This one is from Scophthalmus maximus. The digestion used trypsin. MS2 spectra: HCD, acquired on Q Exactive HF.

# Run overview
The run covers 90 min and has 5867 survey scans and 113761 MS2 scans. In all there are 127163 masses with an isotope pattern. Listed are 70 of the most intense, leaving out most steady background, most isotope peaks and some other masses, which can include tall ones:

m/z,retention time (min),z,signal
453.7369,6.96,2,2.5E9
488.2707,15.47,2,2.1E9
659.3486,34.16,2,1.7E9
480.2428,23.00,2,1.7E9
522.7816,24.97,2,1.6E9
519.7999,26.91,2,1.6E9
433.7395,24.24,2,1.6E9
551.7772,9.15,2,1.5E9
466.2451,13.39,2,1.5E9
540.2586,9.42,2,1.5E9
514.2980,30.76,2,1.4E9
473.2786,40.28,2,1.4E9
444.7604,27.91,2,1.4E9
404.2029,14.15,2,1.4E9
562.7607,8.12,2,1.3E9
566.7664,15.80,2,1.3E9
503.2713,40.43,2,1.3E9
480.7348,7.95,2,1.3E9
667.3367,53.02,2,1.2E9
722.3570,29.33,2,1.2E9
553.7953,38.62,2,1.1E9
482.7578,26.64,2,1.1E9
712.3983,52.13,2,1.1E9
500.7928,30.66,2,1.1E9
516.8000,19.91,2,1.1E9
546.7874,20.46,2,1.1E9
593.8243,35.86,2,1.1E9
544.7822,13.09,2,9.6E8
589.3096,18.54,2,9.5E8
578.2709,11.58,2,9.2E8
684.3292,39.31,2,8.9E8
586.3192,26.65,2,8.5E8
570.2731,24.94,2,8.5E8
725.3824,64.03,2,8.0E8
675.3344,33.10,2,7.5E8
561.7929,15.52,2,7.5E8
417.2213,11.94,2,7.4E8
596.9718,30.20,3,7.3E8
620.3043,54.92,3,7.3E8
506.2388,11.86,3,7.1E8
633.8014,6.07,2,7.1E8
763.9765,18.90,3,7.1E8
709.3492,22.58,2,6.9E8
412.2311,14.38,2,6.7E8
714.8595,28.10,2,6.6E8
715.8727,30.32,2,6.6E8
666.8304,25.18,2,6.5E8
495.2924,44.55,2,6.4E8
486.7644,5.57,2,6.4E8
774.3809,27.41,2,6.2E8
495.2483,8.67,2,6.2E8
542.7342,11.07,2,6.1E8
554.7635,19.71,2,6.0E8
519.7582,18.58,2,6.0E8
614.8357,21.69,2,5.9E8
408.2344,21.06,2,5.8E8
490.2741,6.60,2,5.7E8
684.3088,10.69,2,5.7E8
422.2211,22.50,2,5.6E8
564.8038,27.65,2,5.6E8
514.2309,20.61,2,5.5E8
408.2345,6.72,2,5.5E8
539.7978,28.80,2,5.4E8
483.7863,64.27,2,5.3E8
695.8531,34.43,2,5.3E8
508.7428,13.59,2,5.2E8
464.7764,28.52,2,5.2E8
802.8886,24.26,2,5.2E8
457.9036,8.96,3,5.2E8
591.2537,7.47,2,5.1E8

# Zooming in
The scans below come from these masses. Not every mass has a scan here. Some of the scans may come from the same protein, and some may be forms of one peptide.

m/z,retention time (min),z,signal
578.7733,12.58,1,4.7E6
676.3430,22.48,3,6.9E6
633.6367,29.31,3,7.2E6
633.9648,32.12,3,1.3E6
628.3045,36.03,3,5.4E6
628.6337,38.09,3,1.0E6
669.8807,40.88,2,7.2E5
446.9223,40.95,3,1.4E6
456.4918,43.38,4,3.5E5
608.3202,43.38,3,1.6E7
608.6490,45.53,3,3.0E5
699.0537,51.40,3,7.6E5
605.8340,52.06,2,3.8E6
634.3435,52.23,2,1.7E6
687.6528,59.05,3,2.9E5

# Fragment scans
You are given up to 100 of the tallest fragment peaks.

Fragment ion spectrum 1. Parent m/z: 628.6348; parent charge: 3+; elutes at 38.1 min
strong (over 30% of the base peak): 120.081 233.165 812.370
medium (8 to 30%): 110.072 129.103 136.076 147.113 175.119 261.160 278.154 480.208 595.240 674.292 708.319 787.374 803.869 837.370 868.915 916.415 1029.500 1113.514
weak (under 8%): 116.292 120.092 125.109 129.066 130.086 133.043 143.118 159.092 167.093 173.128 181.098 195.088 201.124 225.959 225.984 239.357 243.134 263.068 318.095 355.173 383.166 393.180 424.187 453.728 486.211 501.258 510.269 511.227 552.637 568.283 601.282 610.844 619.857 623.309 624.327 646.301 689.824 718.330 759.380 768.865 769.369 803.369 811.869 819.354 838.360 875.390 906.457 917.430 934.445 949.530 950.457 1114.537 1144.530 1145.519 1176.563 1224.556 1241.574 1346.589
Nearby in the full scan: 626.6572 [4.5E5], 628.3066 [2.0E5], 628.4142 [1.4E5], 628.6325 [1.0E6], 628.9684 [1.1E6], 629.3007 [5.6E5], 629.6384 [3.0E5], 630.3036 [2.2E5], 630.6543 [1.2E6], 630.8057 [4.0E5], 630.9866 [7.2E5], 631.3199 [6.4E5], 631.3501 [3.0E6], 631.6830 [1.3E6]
Peaks accounted for: imm H at 110.072; imm F at 120.081; y1-H2O+ at 129.103; y1-NH3+ at 130.086; imm Y at 136.076; y1+ at 147.113; GH-CO internal at 167.093; LS-CO internal at 173.128; GH internal at 195.088; LS internal at 201.124; a2+ at 233.165; LE internal at 243.134; b2+ at 261.160; y2+ at 278.154; N[Deamidated]SD internal at 318.095; STGH internal at 383.166; y3+ at 393.180; y4+ at 480.208; GHQY internal at 486.211; y5+ at 595.240; y11++ at 689.824; y6+ at 708.319; y12++ at 718.330; y13++ at 768.865; y13++ M+1 at 769.369; y14-H2O++ at 803.369; b14++ at 803.869; y14++ at 812.370; y7-H2O+ at 819.354; y7+ at 837.370; y15++ at 868.915; b8-NH3+ at 917.430; b8+ at 934.445; y8+ at 950.457; b9-H2O+ at 1029.500; y9+ at 1113.514; b10+ at 1176.563; y10-NH3+ at 1224.556; y10+ at 1241.574
What it could be:
1. FLSTGHQYLEIN[Deamidated]SDMK | 0.99
Source protein: Carboxylic ester hydrolase (SMAX5B_015133, A0A2U9CEF5)

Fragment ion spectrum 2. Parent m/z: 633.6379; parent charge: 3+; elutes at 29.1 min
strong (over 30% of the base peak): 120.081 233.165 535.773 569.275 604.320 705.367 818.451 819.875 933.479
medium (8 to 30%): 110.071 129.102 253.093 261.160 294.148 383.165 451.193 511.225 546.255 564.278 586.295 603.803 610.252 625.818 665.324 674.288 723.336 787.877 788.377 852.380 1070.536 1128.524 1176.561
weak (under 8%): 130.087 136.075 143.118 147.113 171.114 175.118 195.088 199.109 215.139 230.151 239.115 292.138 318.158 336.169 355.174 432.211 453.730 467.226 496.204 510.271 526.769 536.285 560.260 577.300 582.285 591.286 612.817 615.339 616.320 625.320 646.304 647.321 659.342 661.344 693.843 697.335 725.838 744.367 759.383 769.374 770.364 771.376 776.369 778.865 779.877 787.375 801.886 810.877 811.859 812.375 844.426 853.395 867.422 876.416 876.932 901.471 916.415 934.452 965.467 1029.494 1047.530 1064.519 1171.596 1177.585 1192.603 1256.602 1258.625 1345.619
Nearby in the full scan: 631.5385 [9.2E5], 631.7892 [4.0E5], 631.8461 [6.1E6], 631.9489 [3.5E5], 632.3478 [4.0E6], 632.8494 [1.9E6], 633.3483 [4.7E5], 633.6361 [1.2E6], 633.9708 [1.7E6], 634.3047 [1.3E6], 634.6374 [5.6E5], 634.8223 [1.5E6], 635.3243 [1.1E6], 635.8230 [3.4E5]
Relative to scan 1, this peptide measures about 15.01 Da heavier. Shared peaks include scan 1's b2+, b8+, b10+ and y1+. Shifted by that mass: scan 1's y5+ to 610.252, y6+ to 723.336, y7+ to 852.380, y8+ to 965.467, y9+ to 1128.524.
Peaks accounted for: imm H at 110.071; imm F at 120.081; y1-H2O+ at 129.102; y1-NH3+ at 130.087; imm Y at 136.075; y1+ at 147.113; y2-CH4SO+ at 230.151; a2+ at 233.165; b2+ at 261.160; y2+ at 294.148; y4-CH4SO+ at 432.211; y4+ at 496.204; y5-CH4SO+ at 546.255; y5+ at 610.252; b6-H2O+ at 625.320; y6-CH4SO+ at 659.342; y11-CH4SO++ at 665.324; b12-NH3++ at 693.843; y11++ at 697.335; y6+ at 723.336; y12++ at 725.838; y13-CH4SO++ at 744.367; b7+ at 771.376; y13++ at 776.369; y14-CH4SO++ at 787.877; y7-CH4SO+ at 788.377; y14-H2O++ at 810.877; y14++ at 819.875; y15-CH4SO++ at 844.426; y7+ at 852.380; y15-H2O++ at 867.422; y15++ at 876.416; y8-CH4SO+ at 901.471; b8+ at 934.452; y8+ at 965.467; b9+ at 1047.530; y9+ at 1128.524; b10+ at 1176.561; y10+ at 1256.602
What it could be:
1. FLSTGHQYLEINSDM[Oxidation]K | 0.99
Source protein: Carboxylic ester hydrolase (SMAX5B_015133, A0A2U9CEF5)

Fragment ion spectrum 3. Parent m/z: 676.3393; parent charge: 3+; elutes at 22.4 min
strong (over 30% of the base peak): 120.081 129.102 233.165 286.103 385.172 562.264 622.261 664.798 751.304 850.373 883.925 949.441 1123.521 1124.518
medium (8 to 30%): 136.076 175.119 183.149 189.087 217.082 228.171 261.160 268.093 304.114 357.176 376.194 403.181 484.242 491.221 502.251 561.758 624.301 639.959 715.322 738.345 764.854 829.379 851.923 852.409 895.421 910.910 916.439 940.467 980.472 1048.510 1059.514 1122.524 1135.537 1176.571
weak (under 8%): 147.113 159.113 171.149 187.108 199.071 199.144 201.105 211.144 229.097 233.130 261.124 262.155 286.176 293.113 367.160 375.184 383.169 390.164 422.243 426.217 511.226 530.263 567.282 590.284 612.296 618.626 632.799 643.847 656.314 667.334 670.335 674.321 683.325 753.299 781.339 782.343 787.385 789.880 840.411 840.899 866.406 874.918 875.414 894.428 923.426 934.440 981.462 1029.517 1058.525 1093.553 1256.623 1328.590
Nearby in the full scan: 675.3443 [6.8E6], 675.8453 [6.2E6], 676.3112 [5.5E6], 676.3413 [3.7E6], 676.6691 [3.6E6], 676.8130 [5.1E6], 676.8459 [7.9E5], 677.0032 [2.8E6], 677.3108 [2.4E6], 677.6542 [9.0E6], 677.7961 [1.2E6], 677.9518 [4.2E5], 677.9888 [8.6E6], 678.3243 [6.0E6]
Compared with scan 2, this peptide measures about 128.10 Da heavier. The peaks in common include scan 2's b2+, b8+, b10+ and y1+. Shifted by that mass: scan 2's y2+ to 422.243 (y3+ here), y4+ to 624.301 (y5+ here), y5+ to 738.345 (y6+ here), y7+ to 980.472 (y8+ here), y8+ to 1093.553 (y9+ here).
Peaks accounted for: imm F at 120.081; y1-H2O+ at 129.102; imm Y at 136.076; y1+ at 147.113; a2+ at 233.165; b2+ at 261.160; EIN internal at 357.176; STGH internal at 383.169; y3+ at 422.243; y7++ at 426.217; y5+ at 624.301; p-H2O+++ at 670.335; y6+ at 738.345; y13++ at 789.880; y14++ at 840.411; y15-CH4SO++ at 851.923; y15-H2O++ at 874.918; y15-NH3++ at 875.414; y15++ at 883.925; b8-H2O+ at 916.439; b8+ at 934.440; y16++ at 940.467; y8+ at 980.472; b9-H2O+ at 1029.517; y9+ at 1093.553; b10+ at 1176.571; y10+ at 1256.623
What it could be:
1. FLSTGHQYLEINSDM[Oxidation]KK | 0.90
Source protein: Carboxylic ester hydrolase (SMAX5B_015133, A0A2U9CEF5)
Likely co-fragmented peptide: DTSVVVEMDNSR [z=2] - y1+ at 175.119; b2+ at 217.082; b3+ at 304.114; y3+ at 376.194; b4+ at 403.181; y4+ at 491.221; b5+ at 502.251; y5+ at 622.261; y6+ at 751.304; y7+ at 850.373; y8+ at 949.441; y9+ at 1048.510; y10+ at 1135.537

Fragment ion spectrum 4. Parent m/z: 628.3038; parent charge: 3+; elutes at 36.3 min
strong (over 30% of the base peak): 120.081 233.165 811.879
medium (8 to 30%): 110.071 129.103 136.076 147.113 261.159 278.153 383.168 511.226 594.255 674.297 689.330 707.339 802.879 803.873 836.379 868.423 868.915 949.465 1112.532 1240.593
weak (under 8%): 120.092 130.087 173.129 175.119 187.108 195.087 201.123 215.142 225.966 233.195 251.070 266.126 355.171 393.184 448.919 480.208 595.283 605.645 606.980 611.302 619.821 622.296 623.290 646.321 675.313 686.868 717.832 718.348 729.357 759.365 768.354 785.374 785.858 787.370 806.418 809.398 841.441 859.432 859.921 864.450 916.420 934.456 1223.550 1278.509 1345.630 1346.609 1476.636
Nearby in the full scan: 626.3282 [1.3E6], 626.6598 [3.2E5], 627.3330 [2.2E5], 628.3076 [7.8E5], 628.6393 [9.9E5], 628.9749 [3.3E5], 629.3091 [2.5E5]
Compared with scan 1, the neutral mass is about 0.99 Da lighter. Shared peaks include that scan's b2+, b8+, y1+, y2+, y3+ and y4+. Shifted by that mass: scan 1's y5+ to 594.255, y6+ to 707.339, y7+ to 836.379, y8+ to 949.465, y9+ to 1112.532.
Peaks accounted for: imm H at 110.071; imm F at 120.081; y1-H2O+ at 129.103; y1-NH3+ at 130.087; imm Y at 136.076; y1+ at 147.113; LS-CO internal at 173.129; GH internal at 195.087; LS internal at 201.123; a2+ at 233.165; b2+ at 261.159; HQ internal at 266.126; y2+ at 278.153; STGH internal at 383.168; y3+ at 393.184; y4+ at 480.208; y5+ at 594.255; p-H2O+++ at 622.296; y11++ at 689.330; y6+ at 707.339; y12++ at 717.832; y13-H2O++ at 759.365; y13++ at 768.354; y14-H2O++ at 802.879; y14++ at 811.879; y7+ at 836.379; y15-NH3++ at 859.921; y15++ at 868.423; b15++ at 868.915; b8-H2O+ at 916.420; b8+ at 934.456; y8+ at 949.465; y9+ at 1112.532; y10-NH3+ at 1223.550; y10+ at 1240.593
What it could be:
1. FLSTGHQYLEINSDMK | 0.99
Source protein: Carboxylic ester hydrolase (SMAX5B_015133, A0A2U9CEF5)

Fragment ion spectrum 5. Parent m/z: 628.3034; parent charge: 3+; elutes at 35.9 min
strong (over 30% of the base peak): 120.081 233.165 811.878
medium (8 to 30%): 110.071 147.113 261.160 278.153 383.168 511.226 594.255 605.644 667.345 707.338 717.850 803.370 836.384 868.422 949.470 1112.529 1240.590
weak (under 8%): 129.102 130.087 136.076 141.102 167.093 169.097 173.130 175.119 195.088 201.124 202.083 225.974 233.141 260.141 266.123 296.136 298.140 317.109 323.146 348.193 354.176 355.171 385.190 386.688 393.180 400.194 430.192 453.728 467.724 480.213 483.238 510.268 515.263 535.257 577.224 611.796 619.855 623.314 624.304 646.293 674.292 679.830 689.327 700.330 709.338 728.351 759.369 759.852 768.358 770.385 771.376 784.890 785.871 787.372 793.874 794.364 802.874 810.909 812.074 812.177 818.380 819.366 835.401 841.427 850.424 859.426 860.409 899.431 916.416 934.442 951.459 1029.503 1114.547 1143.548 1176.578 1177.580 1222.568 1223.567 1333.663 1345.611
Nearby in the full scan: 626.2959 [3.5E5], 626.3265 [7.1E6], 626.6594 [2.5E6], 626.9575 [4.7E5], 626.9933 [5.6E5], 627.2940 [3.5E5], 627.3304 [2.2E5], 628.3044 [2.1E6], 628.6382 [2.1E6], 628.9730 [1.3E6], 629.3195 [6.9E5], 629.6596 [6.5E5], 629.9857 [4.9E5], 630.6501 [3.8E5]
The same precursor as scan 4 and at about the same time. Shared peaks include that scan's y7+, y8+, y9+, y10+, y11++, y13++, y14++ and y15++.
Peaks accounted for: imm H at 110.071; imm F at 120.081; y1-H2O+ at 129.102; y1-NH3+ at 130.087; imm Y at 136.076; y1+ at 147.113; GH-CO internal at 167.093; LS-CO internal at 173.130; GH internal at 195.088; LS internal at 201.124; NS internal at 202.083; a2+ at 233.165; y2-H2O+ at 260.141; b2+ at 261.160; HQ internal at 266.123; y2+ at 278.153; TGH internal at 296.136; NSD internal at 317.109; GHQ internal at 323.146; b3+ at 348.193; y6++ at 354.176; STGH internal at 383.168; y3+ at 393.180; INSD internal at 430.192; b8++ at 467.724; y4+ at 480.213; b9-H2O++ at 515.263; y5-NH3+ at 577.224; y5+ at 594.255; y10-H2O++ at 611.796; y11++ at 689.327; y6+ at 707.338; y13-NH3++ at 759.852; y13++ at 768.358; b7+ at 771.376; y14-H2O++ at 802.874; y14-H2O++ M+1 at 803.370; y14++ at 811.878; y7-H2O+ at 818.380; y7-NH3+ at 819.366; y7+ at 836.384; y15++ at 868.422; b8+ at 934.442; y8+ at 949.470; b9-H2O+ at 1029.503; y9+ at 1112.529; b10+ at 1176.578; b10+ M+1 at 1177.580; y10-H2O+ at 1222.568; y10-NH3+ at 1223.567; y10+ at 1240.590
What it could be:
1. FLSTGHQYLEINSDMK | 0.99
Source protein: Carboxylic ester hydrolase (SMAX5B_015133, A0A2U9CEF5)

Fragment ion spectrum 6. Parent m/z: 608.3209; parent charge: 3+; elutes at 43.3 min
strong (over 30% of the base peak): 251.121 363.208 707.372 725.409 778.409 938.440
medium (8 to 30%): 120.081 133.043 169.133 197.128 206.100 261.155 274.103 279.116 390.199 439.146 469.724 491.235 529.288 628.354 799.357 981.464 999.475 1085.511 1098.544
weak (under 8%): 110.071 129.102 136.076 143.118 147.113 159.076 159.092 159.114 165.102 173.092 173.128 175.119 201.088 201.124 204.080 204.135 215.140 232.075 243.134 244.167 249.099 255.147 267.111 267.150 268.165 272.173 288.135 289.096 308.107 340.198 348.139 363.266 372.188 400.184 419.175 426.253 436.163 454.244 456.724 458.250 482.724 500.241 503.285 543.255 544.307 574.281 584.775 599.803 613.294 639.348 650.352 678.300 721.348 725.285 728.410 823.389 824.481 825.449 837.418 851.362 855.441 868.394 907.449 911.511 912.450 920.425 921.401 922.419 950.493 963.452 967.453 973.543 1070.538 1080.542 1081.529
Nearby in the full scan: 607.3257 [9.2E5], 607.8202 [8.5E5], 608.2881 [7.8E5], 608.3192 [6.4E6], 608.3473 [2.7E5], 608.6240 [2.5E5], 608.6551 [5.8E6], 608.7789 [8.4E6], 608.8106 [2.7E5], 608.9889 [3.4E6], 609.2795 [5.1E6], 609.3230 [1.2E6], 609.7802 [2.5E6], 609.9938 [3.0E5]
Peaks accounted for: b2+ at 159.076; imm W at 159.092; y1+ at 175.119; y2-NH3+ at 255.147; PVA internal at 268.165; y2+ at 272.173; b3+ at 274.103; PNK internal at 340.198; y6++ at 363.208; b8++ at 400.184; PVAW internal at 454.244; b9++ at 456.724; y3+ at 458.250; b10-H2O++ at 491.235; b10++ at 500.241; y4+ at 529.288; b6+ at 613.294; y5+ at 628.354; PNKGEL internal at 639.348; y6+ at 725.409; b8+ at 799.357; y7+ at 824.481; y8+ at 911.511; b9+ at 912.450; b10-H2O+ at 981.464; b10+ at 999.475; b11-H2O+ at 1080.542; b11+ at 1098.544
What it could be:
1. TGDPNKGELSVPVAWPR | 0.99
Source protein: Carboxylic ester hydrolase (SMAX5B_015133, A0A2U9CEF5)

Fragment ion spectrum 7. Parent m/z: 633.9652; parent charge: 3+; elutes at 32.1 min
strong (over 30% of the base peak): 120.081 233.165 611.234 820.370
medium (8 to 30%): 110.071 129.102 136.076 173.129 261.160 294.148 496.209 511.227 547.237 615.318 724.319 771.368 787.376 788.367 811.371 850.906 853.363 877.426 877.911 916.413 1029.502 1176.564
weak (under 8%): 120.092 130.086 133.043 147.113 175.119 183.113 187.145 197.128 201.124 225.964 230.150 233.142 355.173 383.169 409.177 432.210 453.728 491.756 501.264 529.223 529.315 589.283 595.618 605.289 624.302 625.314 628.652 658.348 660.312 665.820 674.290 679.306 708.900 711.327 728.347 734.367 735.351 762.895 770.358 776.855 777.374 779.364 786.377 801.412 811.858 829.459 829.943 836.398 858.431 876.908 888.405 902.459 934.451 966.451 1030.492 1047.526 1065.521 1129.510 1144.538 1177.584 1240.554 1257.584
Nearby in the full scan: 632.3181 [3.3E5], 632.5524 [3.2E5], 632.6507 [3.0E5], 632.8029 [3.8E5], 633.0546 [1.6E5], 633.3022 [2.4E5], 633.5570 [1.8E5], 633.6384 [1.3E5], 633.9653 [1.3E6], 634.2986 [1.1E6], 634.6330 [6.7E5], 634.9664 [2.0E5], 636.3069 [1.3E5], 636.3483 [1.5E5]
Relative to scan 2, the neutral mass is about 0.98 Da heavier. Shared peaks include that scan's b2+, b7+, b8+, b9+, b10+, y1+, y2+ and y4+. Moved by the same mass: that scan's y5+ to 611.234, y6+ to 724.319, y7+ to 853.363, y8+ to 966.451, y9+ to 1129.510.
Peaks accounted for: imm H at 110.071; imm F at 120.081; y1-H2O+ at 129.102; y1-NH3+ at 130.086; imm Y at 136.076; y1+ at 147.113; LS-CO internal at 173.129; LS-H2O internal at 183.113; LS internal at 201.124; y2-CH4SO+ at 230.150; a2+ at 233.165; b2+ at 261.160; y2+ at 294.148; STGH internal at 383.169; y3+ at 409.177; y4-CH4SO+ at 432.210; y4+ at 496.209; y5-CH4SO+ at 547.237; y5+ at 611.234; b6-H2O+ at 625.314; y6+ at 724.319; b7+ at 771.368; y13++ at 776.855; y14-CH4SO++ at 788.367; y14-H2O++ at 811.371; y14-NH3++ at 811.858; y14++ at 820.370; y7+ at 853.363; y15++ at 876.908; b8+ at 934.451; y8+ at 966.451; b9-H2O+ at 1029.502; b9-NH3+ at 1030.492; b9+ at 1047.526; y9+ at 1129.510; b10+ at 1176.564; y10-NH3+ at 1240.554; y10+ at 1257.584
What it could be:
1. FLSTGHQYLEIN[Deamidated]SDM[Oxidation]K | 0.99
Source protein: Carboxylic ester hydrolase (SMAX5B_015133, A0A2U9CEF5)

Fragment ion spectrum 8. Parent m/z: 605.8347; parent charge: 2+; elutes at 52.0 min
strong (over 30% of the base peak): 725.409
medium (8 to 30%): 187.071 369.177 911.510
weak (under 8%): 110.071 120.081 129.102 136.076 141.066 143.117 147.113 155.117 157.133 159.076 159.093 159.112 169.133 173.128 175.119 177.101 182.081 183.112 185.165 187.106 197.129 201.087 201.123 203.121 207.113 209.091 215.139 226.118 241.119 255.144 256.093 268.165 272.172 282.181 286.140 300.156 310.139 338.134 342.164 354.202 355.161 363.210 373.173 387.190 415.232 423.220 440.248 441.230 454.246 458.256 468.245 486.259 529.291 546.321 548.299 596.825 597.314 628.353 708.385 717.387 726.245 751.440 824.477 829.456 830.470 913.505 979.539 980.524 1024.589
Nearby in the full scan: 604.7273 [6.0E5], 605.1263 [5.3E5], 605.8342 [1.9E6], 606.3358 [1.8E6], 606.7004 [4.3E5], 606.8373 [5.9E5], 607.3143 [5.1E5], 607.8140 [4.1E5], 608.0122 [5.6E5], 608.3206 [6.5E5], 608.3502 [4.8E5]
Against scan 6, the neutral mass is about 612.29 Da lighter. Recurring here: that scan's y2+, y3+, y4+, y5+, y6+, y6++, y7+ and y8+. Shifted by that mass: scan 6's b8+ to 187.071 (b2+ here), b9+ to 300.156 (b3+ here), b10+ to 387.190 (b4+ here), b11+ to 486.259 (b5+ here).
Peaks accounted for: a2+ at 159.076; imm W at 159.093; SV-CO internal at 159.112; VP-CO internal at 169.133; LS-CO internal at 173.128; y1+ at 175.119; LS-H2O internal at 183.112; b2+ at 187.071; SV internal at 187.106; VP internal at 197.129; LS internal at 201.123; y2-NH3+ at 255.144; PVA internal at 268.165; y2+ at 272.172; b3+ at 300.156; y6++ at 363.210; b4-H2O+ at 369.177; b4+ at 387.190; y3-NH3+ at 441.230; PVAW internal at 454.246; y3+ at 458.256; b5-H2O+ at 468.245; b5+ at 486.259; y4+ at 529.291; p-H2O++ at 596.825; p-NH3++ at 597.314; y5+ at 628.353; y6-NH3+ at 708.385; y6+ at 725.409; y7+ at 824.477; y8+ at 911.510; y9+ at 1024.589
What it could be:
1. GELSVPVAWPR | 0.99
Source protein: Carboxylic ester hydrolase (SMAX5B_015133, A0A2U9CEF5)

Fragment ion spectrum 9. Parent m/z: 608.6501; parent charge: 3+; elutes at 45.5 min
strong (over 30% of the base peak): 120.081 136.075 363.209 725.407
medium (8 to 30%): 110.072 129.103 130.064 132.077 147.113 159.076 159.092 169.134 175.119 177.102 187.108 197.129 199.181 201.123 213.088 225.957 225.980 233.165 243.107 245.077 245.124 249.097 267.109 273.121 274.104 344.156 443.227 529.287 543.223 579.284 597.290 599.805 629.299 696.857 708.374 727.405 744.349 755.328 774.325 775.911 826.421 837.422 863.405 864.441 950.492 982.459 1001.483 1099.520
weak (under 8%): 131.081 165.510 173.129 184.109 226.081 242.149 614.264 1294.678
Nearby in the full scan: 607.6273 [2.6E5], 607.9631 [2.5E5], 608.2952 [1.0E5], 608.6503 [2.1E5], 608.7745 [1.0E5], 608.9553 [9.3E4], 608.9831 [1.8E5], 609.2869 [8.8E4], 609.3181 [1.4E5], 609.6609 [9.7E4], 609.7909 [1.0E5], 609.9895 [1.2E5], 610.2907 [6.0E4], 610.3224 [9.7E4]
Relative to scan 6, the neutral mass is about 0.99 Da heavier. Shared peaks include that scan's b2+, b3+, y1+, y4+, y6+ and y6++. Shifted by that mass: that scan's b11+ to 1099.520.
Peaks accounted for: a2+ at 131.081; b2+ at 159.076; imm W at 159.092; y1+ at 175.119; b3+ at 274.104; y6++ at 363.209; y4+ at 529.287; y6-NH3+ at 708.374; y6+ at 725.407; y14++ at 775.911; b10-H2O+ at 982.459; b11+ at 1099.520
What it could be:
1. TGDPN[Deamidated]KGELSVPVAWPR | 0.70
Source protein: Carboxylic ester hydrolase (SMAX5B_015133, A0A2U9CEF5), if the peptide is right

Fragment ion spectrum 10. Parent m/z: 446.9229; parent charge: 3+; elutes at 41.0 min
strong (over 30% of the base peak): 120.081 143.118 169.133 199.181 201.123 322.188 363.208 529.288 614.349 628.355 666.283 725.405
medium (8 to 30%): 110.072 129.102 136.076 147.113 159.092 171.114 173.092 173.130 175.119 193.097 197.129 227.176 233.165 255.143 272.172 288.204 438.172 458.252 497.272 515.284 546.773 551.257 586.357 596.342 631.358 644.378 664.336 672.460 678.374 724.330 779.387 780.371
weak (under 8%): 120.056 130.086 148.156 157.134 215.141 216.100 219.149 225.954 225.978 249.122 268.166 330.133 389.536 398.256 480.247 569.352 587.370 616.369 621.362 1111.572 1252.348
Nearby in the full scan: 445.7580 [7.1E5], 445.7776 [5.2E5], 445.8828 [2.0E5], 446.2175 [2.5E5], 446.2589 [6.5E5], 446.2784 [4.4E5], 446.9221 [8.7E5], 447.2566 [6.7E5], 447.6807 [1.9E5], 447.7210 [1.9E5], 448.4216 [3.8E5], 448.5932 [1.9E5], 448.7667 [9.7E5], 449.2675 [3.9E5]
Against scan 8, this peptide measures about 128.09 Da heavier. Shared peaks include scan 8's y1+, y2+, y3+, y4+, y5+, y6+ and y6++. Shifted by that mass: scan 8's b4+ to 515.284 (b5+ here), b5+ to 614.349 (b6+ here).
Peaks accounted for: imm W at 159.092; y1+ at 175.119; y2-NH3+ at 255.143; PVA internal at 268.166; y2+ at 272.172; y6++ at 363.208; y3+ at 458.252; b5-H2O+ at 497.272; b5+ at 515.284; y4+ at 529.288; a6+ at 586.357; b6-H2O+ at 596.342; b6+ at 614.349; y5+ at 628.355; y6+ at 725.405
What it could be:
1. KGELSVPVAWPR | 0.99
Source protein: Carboxylic ester hydrolase (SMAX5B_015133, A0A2U9CEF5)

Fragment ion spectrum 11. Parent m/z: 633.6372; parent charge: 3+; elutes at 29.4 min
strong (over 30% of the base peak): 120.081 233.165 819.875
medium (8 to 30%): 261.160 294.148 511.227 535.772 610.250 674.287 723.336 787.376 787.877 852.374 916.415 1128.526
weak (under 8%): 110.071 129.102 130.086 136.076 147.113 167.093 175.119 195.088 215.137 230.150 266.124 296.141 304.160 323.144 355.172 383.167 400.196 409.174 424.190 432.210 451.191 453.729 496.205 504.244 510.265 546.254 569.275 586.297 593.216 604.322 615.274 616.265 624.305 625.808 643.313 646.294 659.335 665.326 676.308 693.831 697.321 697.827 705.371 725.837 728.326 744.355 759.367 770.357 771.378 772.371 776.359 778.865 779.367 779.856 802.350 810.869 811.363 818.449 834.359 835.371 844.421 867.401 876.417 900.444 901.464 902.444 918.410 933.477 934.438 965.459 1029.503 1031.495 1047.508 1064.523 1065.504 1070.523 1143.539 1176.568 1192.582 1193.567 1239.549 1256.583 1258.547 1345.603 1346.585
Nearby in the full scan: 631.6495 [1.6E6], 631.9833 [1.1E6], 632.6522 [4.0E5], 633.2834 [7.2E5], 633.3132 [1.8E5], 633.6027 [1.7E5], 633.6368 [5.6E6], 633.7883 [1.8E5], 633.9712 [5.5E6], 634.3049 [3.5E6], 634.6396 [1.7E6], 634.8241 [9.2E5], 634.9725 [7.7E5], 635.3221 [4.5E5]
The same precursor as scan 2 and at about the same time. The peaks in common include scan 2's y8+, y9+, y10+, y11++, y12++, y13++, y14++ and y15++.
Peaks accounted for: imm H at 110.071; imm F at 120.081; y1-H2O+ at 129.102; y1-NH3+ at 130.086; imm Y at 136.076; y1+ at 147.113; GH-CO internal at 167.093; GH internal at 195.088; y2-CH4SO+ at 230.150; a2+ at 233.165; b2+ at 261.160; HQ internal at 266.124; y2+ at 294.148; GHQ internal at 323.144; STGH internal at 383.167; y3+ at 409.174; y4-CH4SO+ at 432.210; y4+ at 496.205; y5-CH4SO+ at 546.254; y5+ at 610.250; b6+ at 643.313; y6-CH4SO+ at 659.335; y11-CH4SO++ at 665.326; b12-NH3++ at 693.831; y11++ at 697.321; y11++ M+1 at 697.827; y6+ at 723.336; y12++ at 725.837; y13-CH4SO++ at 744.355; b7+ at 771.378; y13++ at 776.359; y14-CH4SO++ at 787.877; y14-H2O++ at 810.869; y14-NH3++ at 811.363; y14++ at 819.875; y7-H2O+ at 834.359; y15-CH4SO++ at 844.421; y7+ at 852.374; y15++ at 876.417; y8-CH4SO+ at 901.464; b8+ at 934.438; y8+ at 965.459; y9-CH4SO+ at 1064.523; y9+ at 1128.526; b10+ at 1176.568; y10-CH4SO+ at 1192.582; y10-NH3+ at 1239.549; y10+ at 1256.583
What it could be:
1. FLSTGHQYLEINSDM[Oxidation]K | 0.99
Source protein: Carboxylic ester hydrolase (SMAX5B_015133, A0A2U9CEF5)

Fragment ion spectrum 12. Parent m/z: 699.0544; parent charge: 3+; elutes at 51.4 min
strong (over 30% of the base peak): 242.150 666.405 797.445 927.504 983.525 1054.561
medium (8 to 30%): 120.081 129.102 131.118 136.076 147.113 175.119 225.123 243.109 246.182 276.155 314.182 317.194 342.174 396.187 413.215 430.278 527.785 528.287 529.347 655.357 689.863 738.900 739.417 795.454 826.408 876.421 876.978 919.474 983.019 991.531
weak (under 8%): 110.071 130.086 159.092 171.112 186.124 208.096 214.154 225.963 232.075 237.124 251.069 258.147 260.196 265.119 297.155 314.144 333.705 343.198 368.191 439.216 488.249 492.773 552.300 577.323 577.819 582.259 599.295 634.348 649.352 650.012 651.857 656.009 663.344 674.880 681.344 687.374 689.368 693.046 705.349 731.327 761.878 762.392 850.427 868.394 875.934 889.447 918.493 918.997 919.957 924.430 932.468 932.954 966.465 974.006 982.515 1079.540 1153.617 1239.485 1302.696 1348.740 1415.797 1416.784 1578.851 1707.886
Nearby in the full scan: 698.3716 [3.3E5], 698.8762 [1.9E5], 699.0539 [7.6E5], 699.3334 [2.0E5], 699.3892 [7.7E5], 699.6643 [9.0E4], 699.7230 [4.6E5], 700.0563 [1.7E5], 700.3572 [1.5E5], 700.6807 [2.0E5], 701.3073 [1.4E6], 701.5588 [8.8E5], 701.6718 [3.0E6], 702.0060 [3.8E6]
Peaks accounted for: y1-H2O+ at 129.102; y1-NH3+ at 130.086; imm Y at 136.076; y1+ at 147.113; a2+ at 214.154; b2-NH3+ at 225.123; b2+ at 242.150; y2-H2O+ at 258.147; y2+ at 276.155; b3+ at 343.198; y3+ at 439.216; b4-H2O+ at 488.249; y4+ at 552.300; y11++ at 674.880; y5+ at 681.344; p-H2O+++ at 693.046; y12++ at 738.900; y13++ at 795.454; y14++ at 876.978; y15-H2O++ at 918.493; y15-NH3++ at 918.997; y15++ at 927.504; y16-NH3++ at 983.019; y16++ at 991.531; y11+ at 1348.740
What it could be:
1. IQTYLQSTRPIIELYEK | 0.99
Source protein: UMP-CMP kinase (cmpk, A0A8D3A526)

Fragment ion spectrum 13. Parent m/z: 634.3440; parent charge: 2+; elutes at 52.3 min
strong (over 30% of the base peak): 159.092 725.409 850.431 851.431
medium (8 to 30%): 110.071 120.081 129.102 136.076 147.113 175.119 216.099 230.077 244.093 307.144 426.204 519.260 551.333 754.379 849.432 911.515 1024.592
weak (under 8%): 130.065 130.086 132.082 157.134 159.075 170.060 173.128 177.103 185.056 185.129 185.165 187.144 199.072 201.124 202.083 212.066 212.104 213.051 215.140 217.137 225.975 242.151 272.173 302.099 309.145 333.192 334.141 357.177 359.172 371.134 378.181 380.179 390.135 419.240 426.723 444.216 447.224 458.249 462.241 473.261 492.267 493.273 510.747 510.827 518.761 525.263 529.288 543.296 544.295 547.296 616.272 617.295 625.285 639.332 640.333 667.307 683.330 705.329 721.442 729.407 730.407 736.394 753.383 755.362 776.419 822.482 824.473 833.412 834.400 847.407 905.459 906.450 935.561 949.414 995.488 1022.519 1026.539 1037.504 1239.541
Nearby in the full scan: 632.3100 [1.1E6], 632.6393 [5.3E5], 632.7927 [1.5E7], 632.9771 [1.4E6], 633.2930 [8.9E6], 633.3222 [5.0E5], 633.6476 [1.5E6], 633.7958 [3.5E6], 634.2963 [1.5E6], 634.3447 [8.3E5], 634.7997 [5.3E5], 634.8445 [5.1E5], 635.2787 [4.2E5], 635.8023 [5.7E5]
Relative to scan 8, this peptide measures about 57.02 Da heavier. Recurring here: scan 8's y1+, y2+, y3+, y4+, y6+, y7+, y8+ and y9+. Shifted by that mass: scan 8's b2+ to 244.093, b3+ to 357.177, b4+ to 444.216.
Peaks accounted for: imm W at 159.092; y1+ at 175.119; a2+ at 216.099; b2+ at 244.093; y2+ at 272.173; b3+ at 357.177; b4-H2O+ at 426.204; b4+ at 444.216; y3+ at 458.249; b5-H2O+ at 525.263; y4+ at 529.288; b6+ at 640.333; y6+ at 725.409; y7+ at 824.473; y8+ at 911.515; y9+ at 1024.592
What it could be:
1. [Carbamidomethyl]-GELSVPVAWPR | 0.65
2. GE[Carbamidomethyl]LSVPVAWPR | 0.05
Localization is not certain.
Source protein: Carboxylic ester hydrolase (SMAX5B_015133, A0A2U9CEF5), if the peptide is right

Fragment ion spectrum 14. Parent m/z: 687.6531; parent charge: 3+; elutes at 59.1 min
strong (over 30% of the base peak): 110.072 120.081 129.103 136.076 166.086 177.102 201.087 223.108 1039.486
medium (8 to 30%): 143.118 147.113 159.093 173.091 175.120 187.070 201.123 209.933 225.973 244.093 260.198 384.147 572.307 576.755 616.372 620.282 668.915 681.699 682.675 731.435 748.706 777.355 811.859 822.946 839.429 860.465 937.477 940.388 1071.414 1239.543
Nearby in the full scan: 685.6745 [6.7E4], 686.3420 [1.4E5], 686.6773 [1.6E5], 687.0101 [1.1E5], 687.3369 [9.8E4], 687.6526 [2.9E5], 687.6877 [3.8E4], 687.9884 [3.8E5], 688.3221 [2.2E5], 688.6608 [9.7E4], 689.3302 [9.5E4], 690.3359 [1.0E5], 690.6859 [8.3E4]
Peaks accounted for: -
What it could be: unknown

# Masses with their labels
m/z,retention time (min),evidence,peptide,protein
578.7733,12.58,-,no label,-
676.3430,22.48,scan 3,FLSTGHQYLEINSDM[Oxidation]KK,Carboxylic ester hydrolase (A0A2U9CEF5)
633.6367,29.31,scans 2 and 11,FLSTGHQYLEINSDM[Oxidation]K,Carboxylic ester hydrolase (A0A2U9CEF5)
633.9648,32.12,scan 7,FLSTGHQYLEIN[Deamidated]SDM[Oxidation]K,Carboxylic ester hydrolase (A0A2U9CEF5)
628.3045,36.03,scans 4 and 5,FLSTGHQYLEINSDMK,Carboxylic ester hydrolase (A0A2U9CEF5)
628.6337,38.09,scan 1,FLSTGHQYLEIN[Deamidated]SDMK,Carboxylic ester hydrolase (A0A2U9CEF5)
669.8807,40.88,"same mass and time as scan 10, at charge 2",KGELSVPVAWPR,Carboxylic ester hydrolase (A0A2U9CEF5)
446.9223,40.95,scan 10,KGELSVPVAWPR,Carboxylic ester hydrolase (A0A2U9CEF5)
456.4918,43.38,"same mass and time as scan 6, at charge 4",TGDPNKGELSVPVAWPR,Carboxylic ester hydrolase (A0A2U9CEF5)
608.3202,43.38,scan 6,TGDPNKGELSVPVAWPR,Carboxylic ester hydrolase (A0A2U9CEF5)
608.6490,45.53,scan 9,TGDPN[Deamidated]KGELSVPVAWPR (uncertain),"Carboxylic ester hydrolase (A0A2U9CEF5), if the peptide is right"
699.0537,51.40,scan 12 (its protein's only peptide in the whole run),IQTYLQSTRPIIELYEK,cmpk (rests on one peptide)
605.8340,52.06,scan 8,GELSVPVAWPR,Carboxylic ester hydrolase (A0A2U9CEF5)
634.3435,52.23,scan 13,[Carbamidomethyl]-GELSVPVAWPR (uncertain),"Carboxylic ester hydrolase (A0A2U9CEF5), if the peptide is right"
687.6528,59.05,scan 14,no label,-

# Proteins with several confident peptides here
- Scans 1, 2, 3, 4, 5, 6, 7, 8, 10 and 11: 5 peptides of Carboxylic ester hydrolase (SMAX5B_015133, A0A2U9CEF5). These scans cover residues 518-551 of its 579 residues. Scans 9 and 13 may belong here too.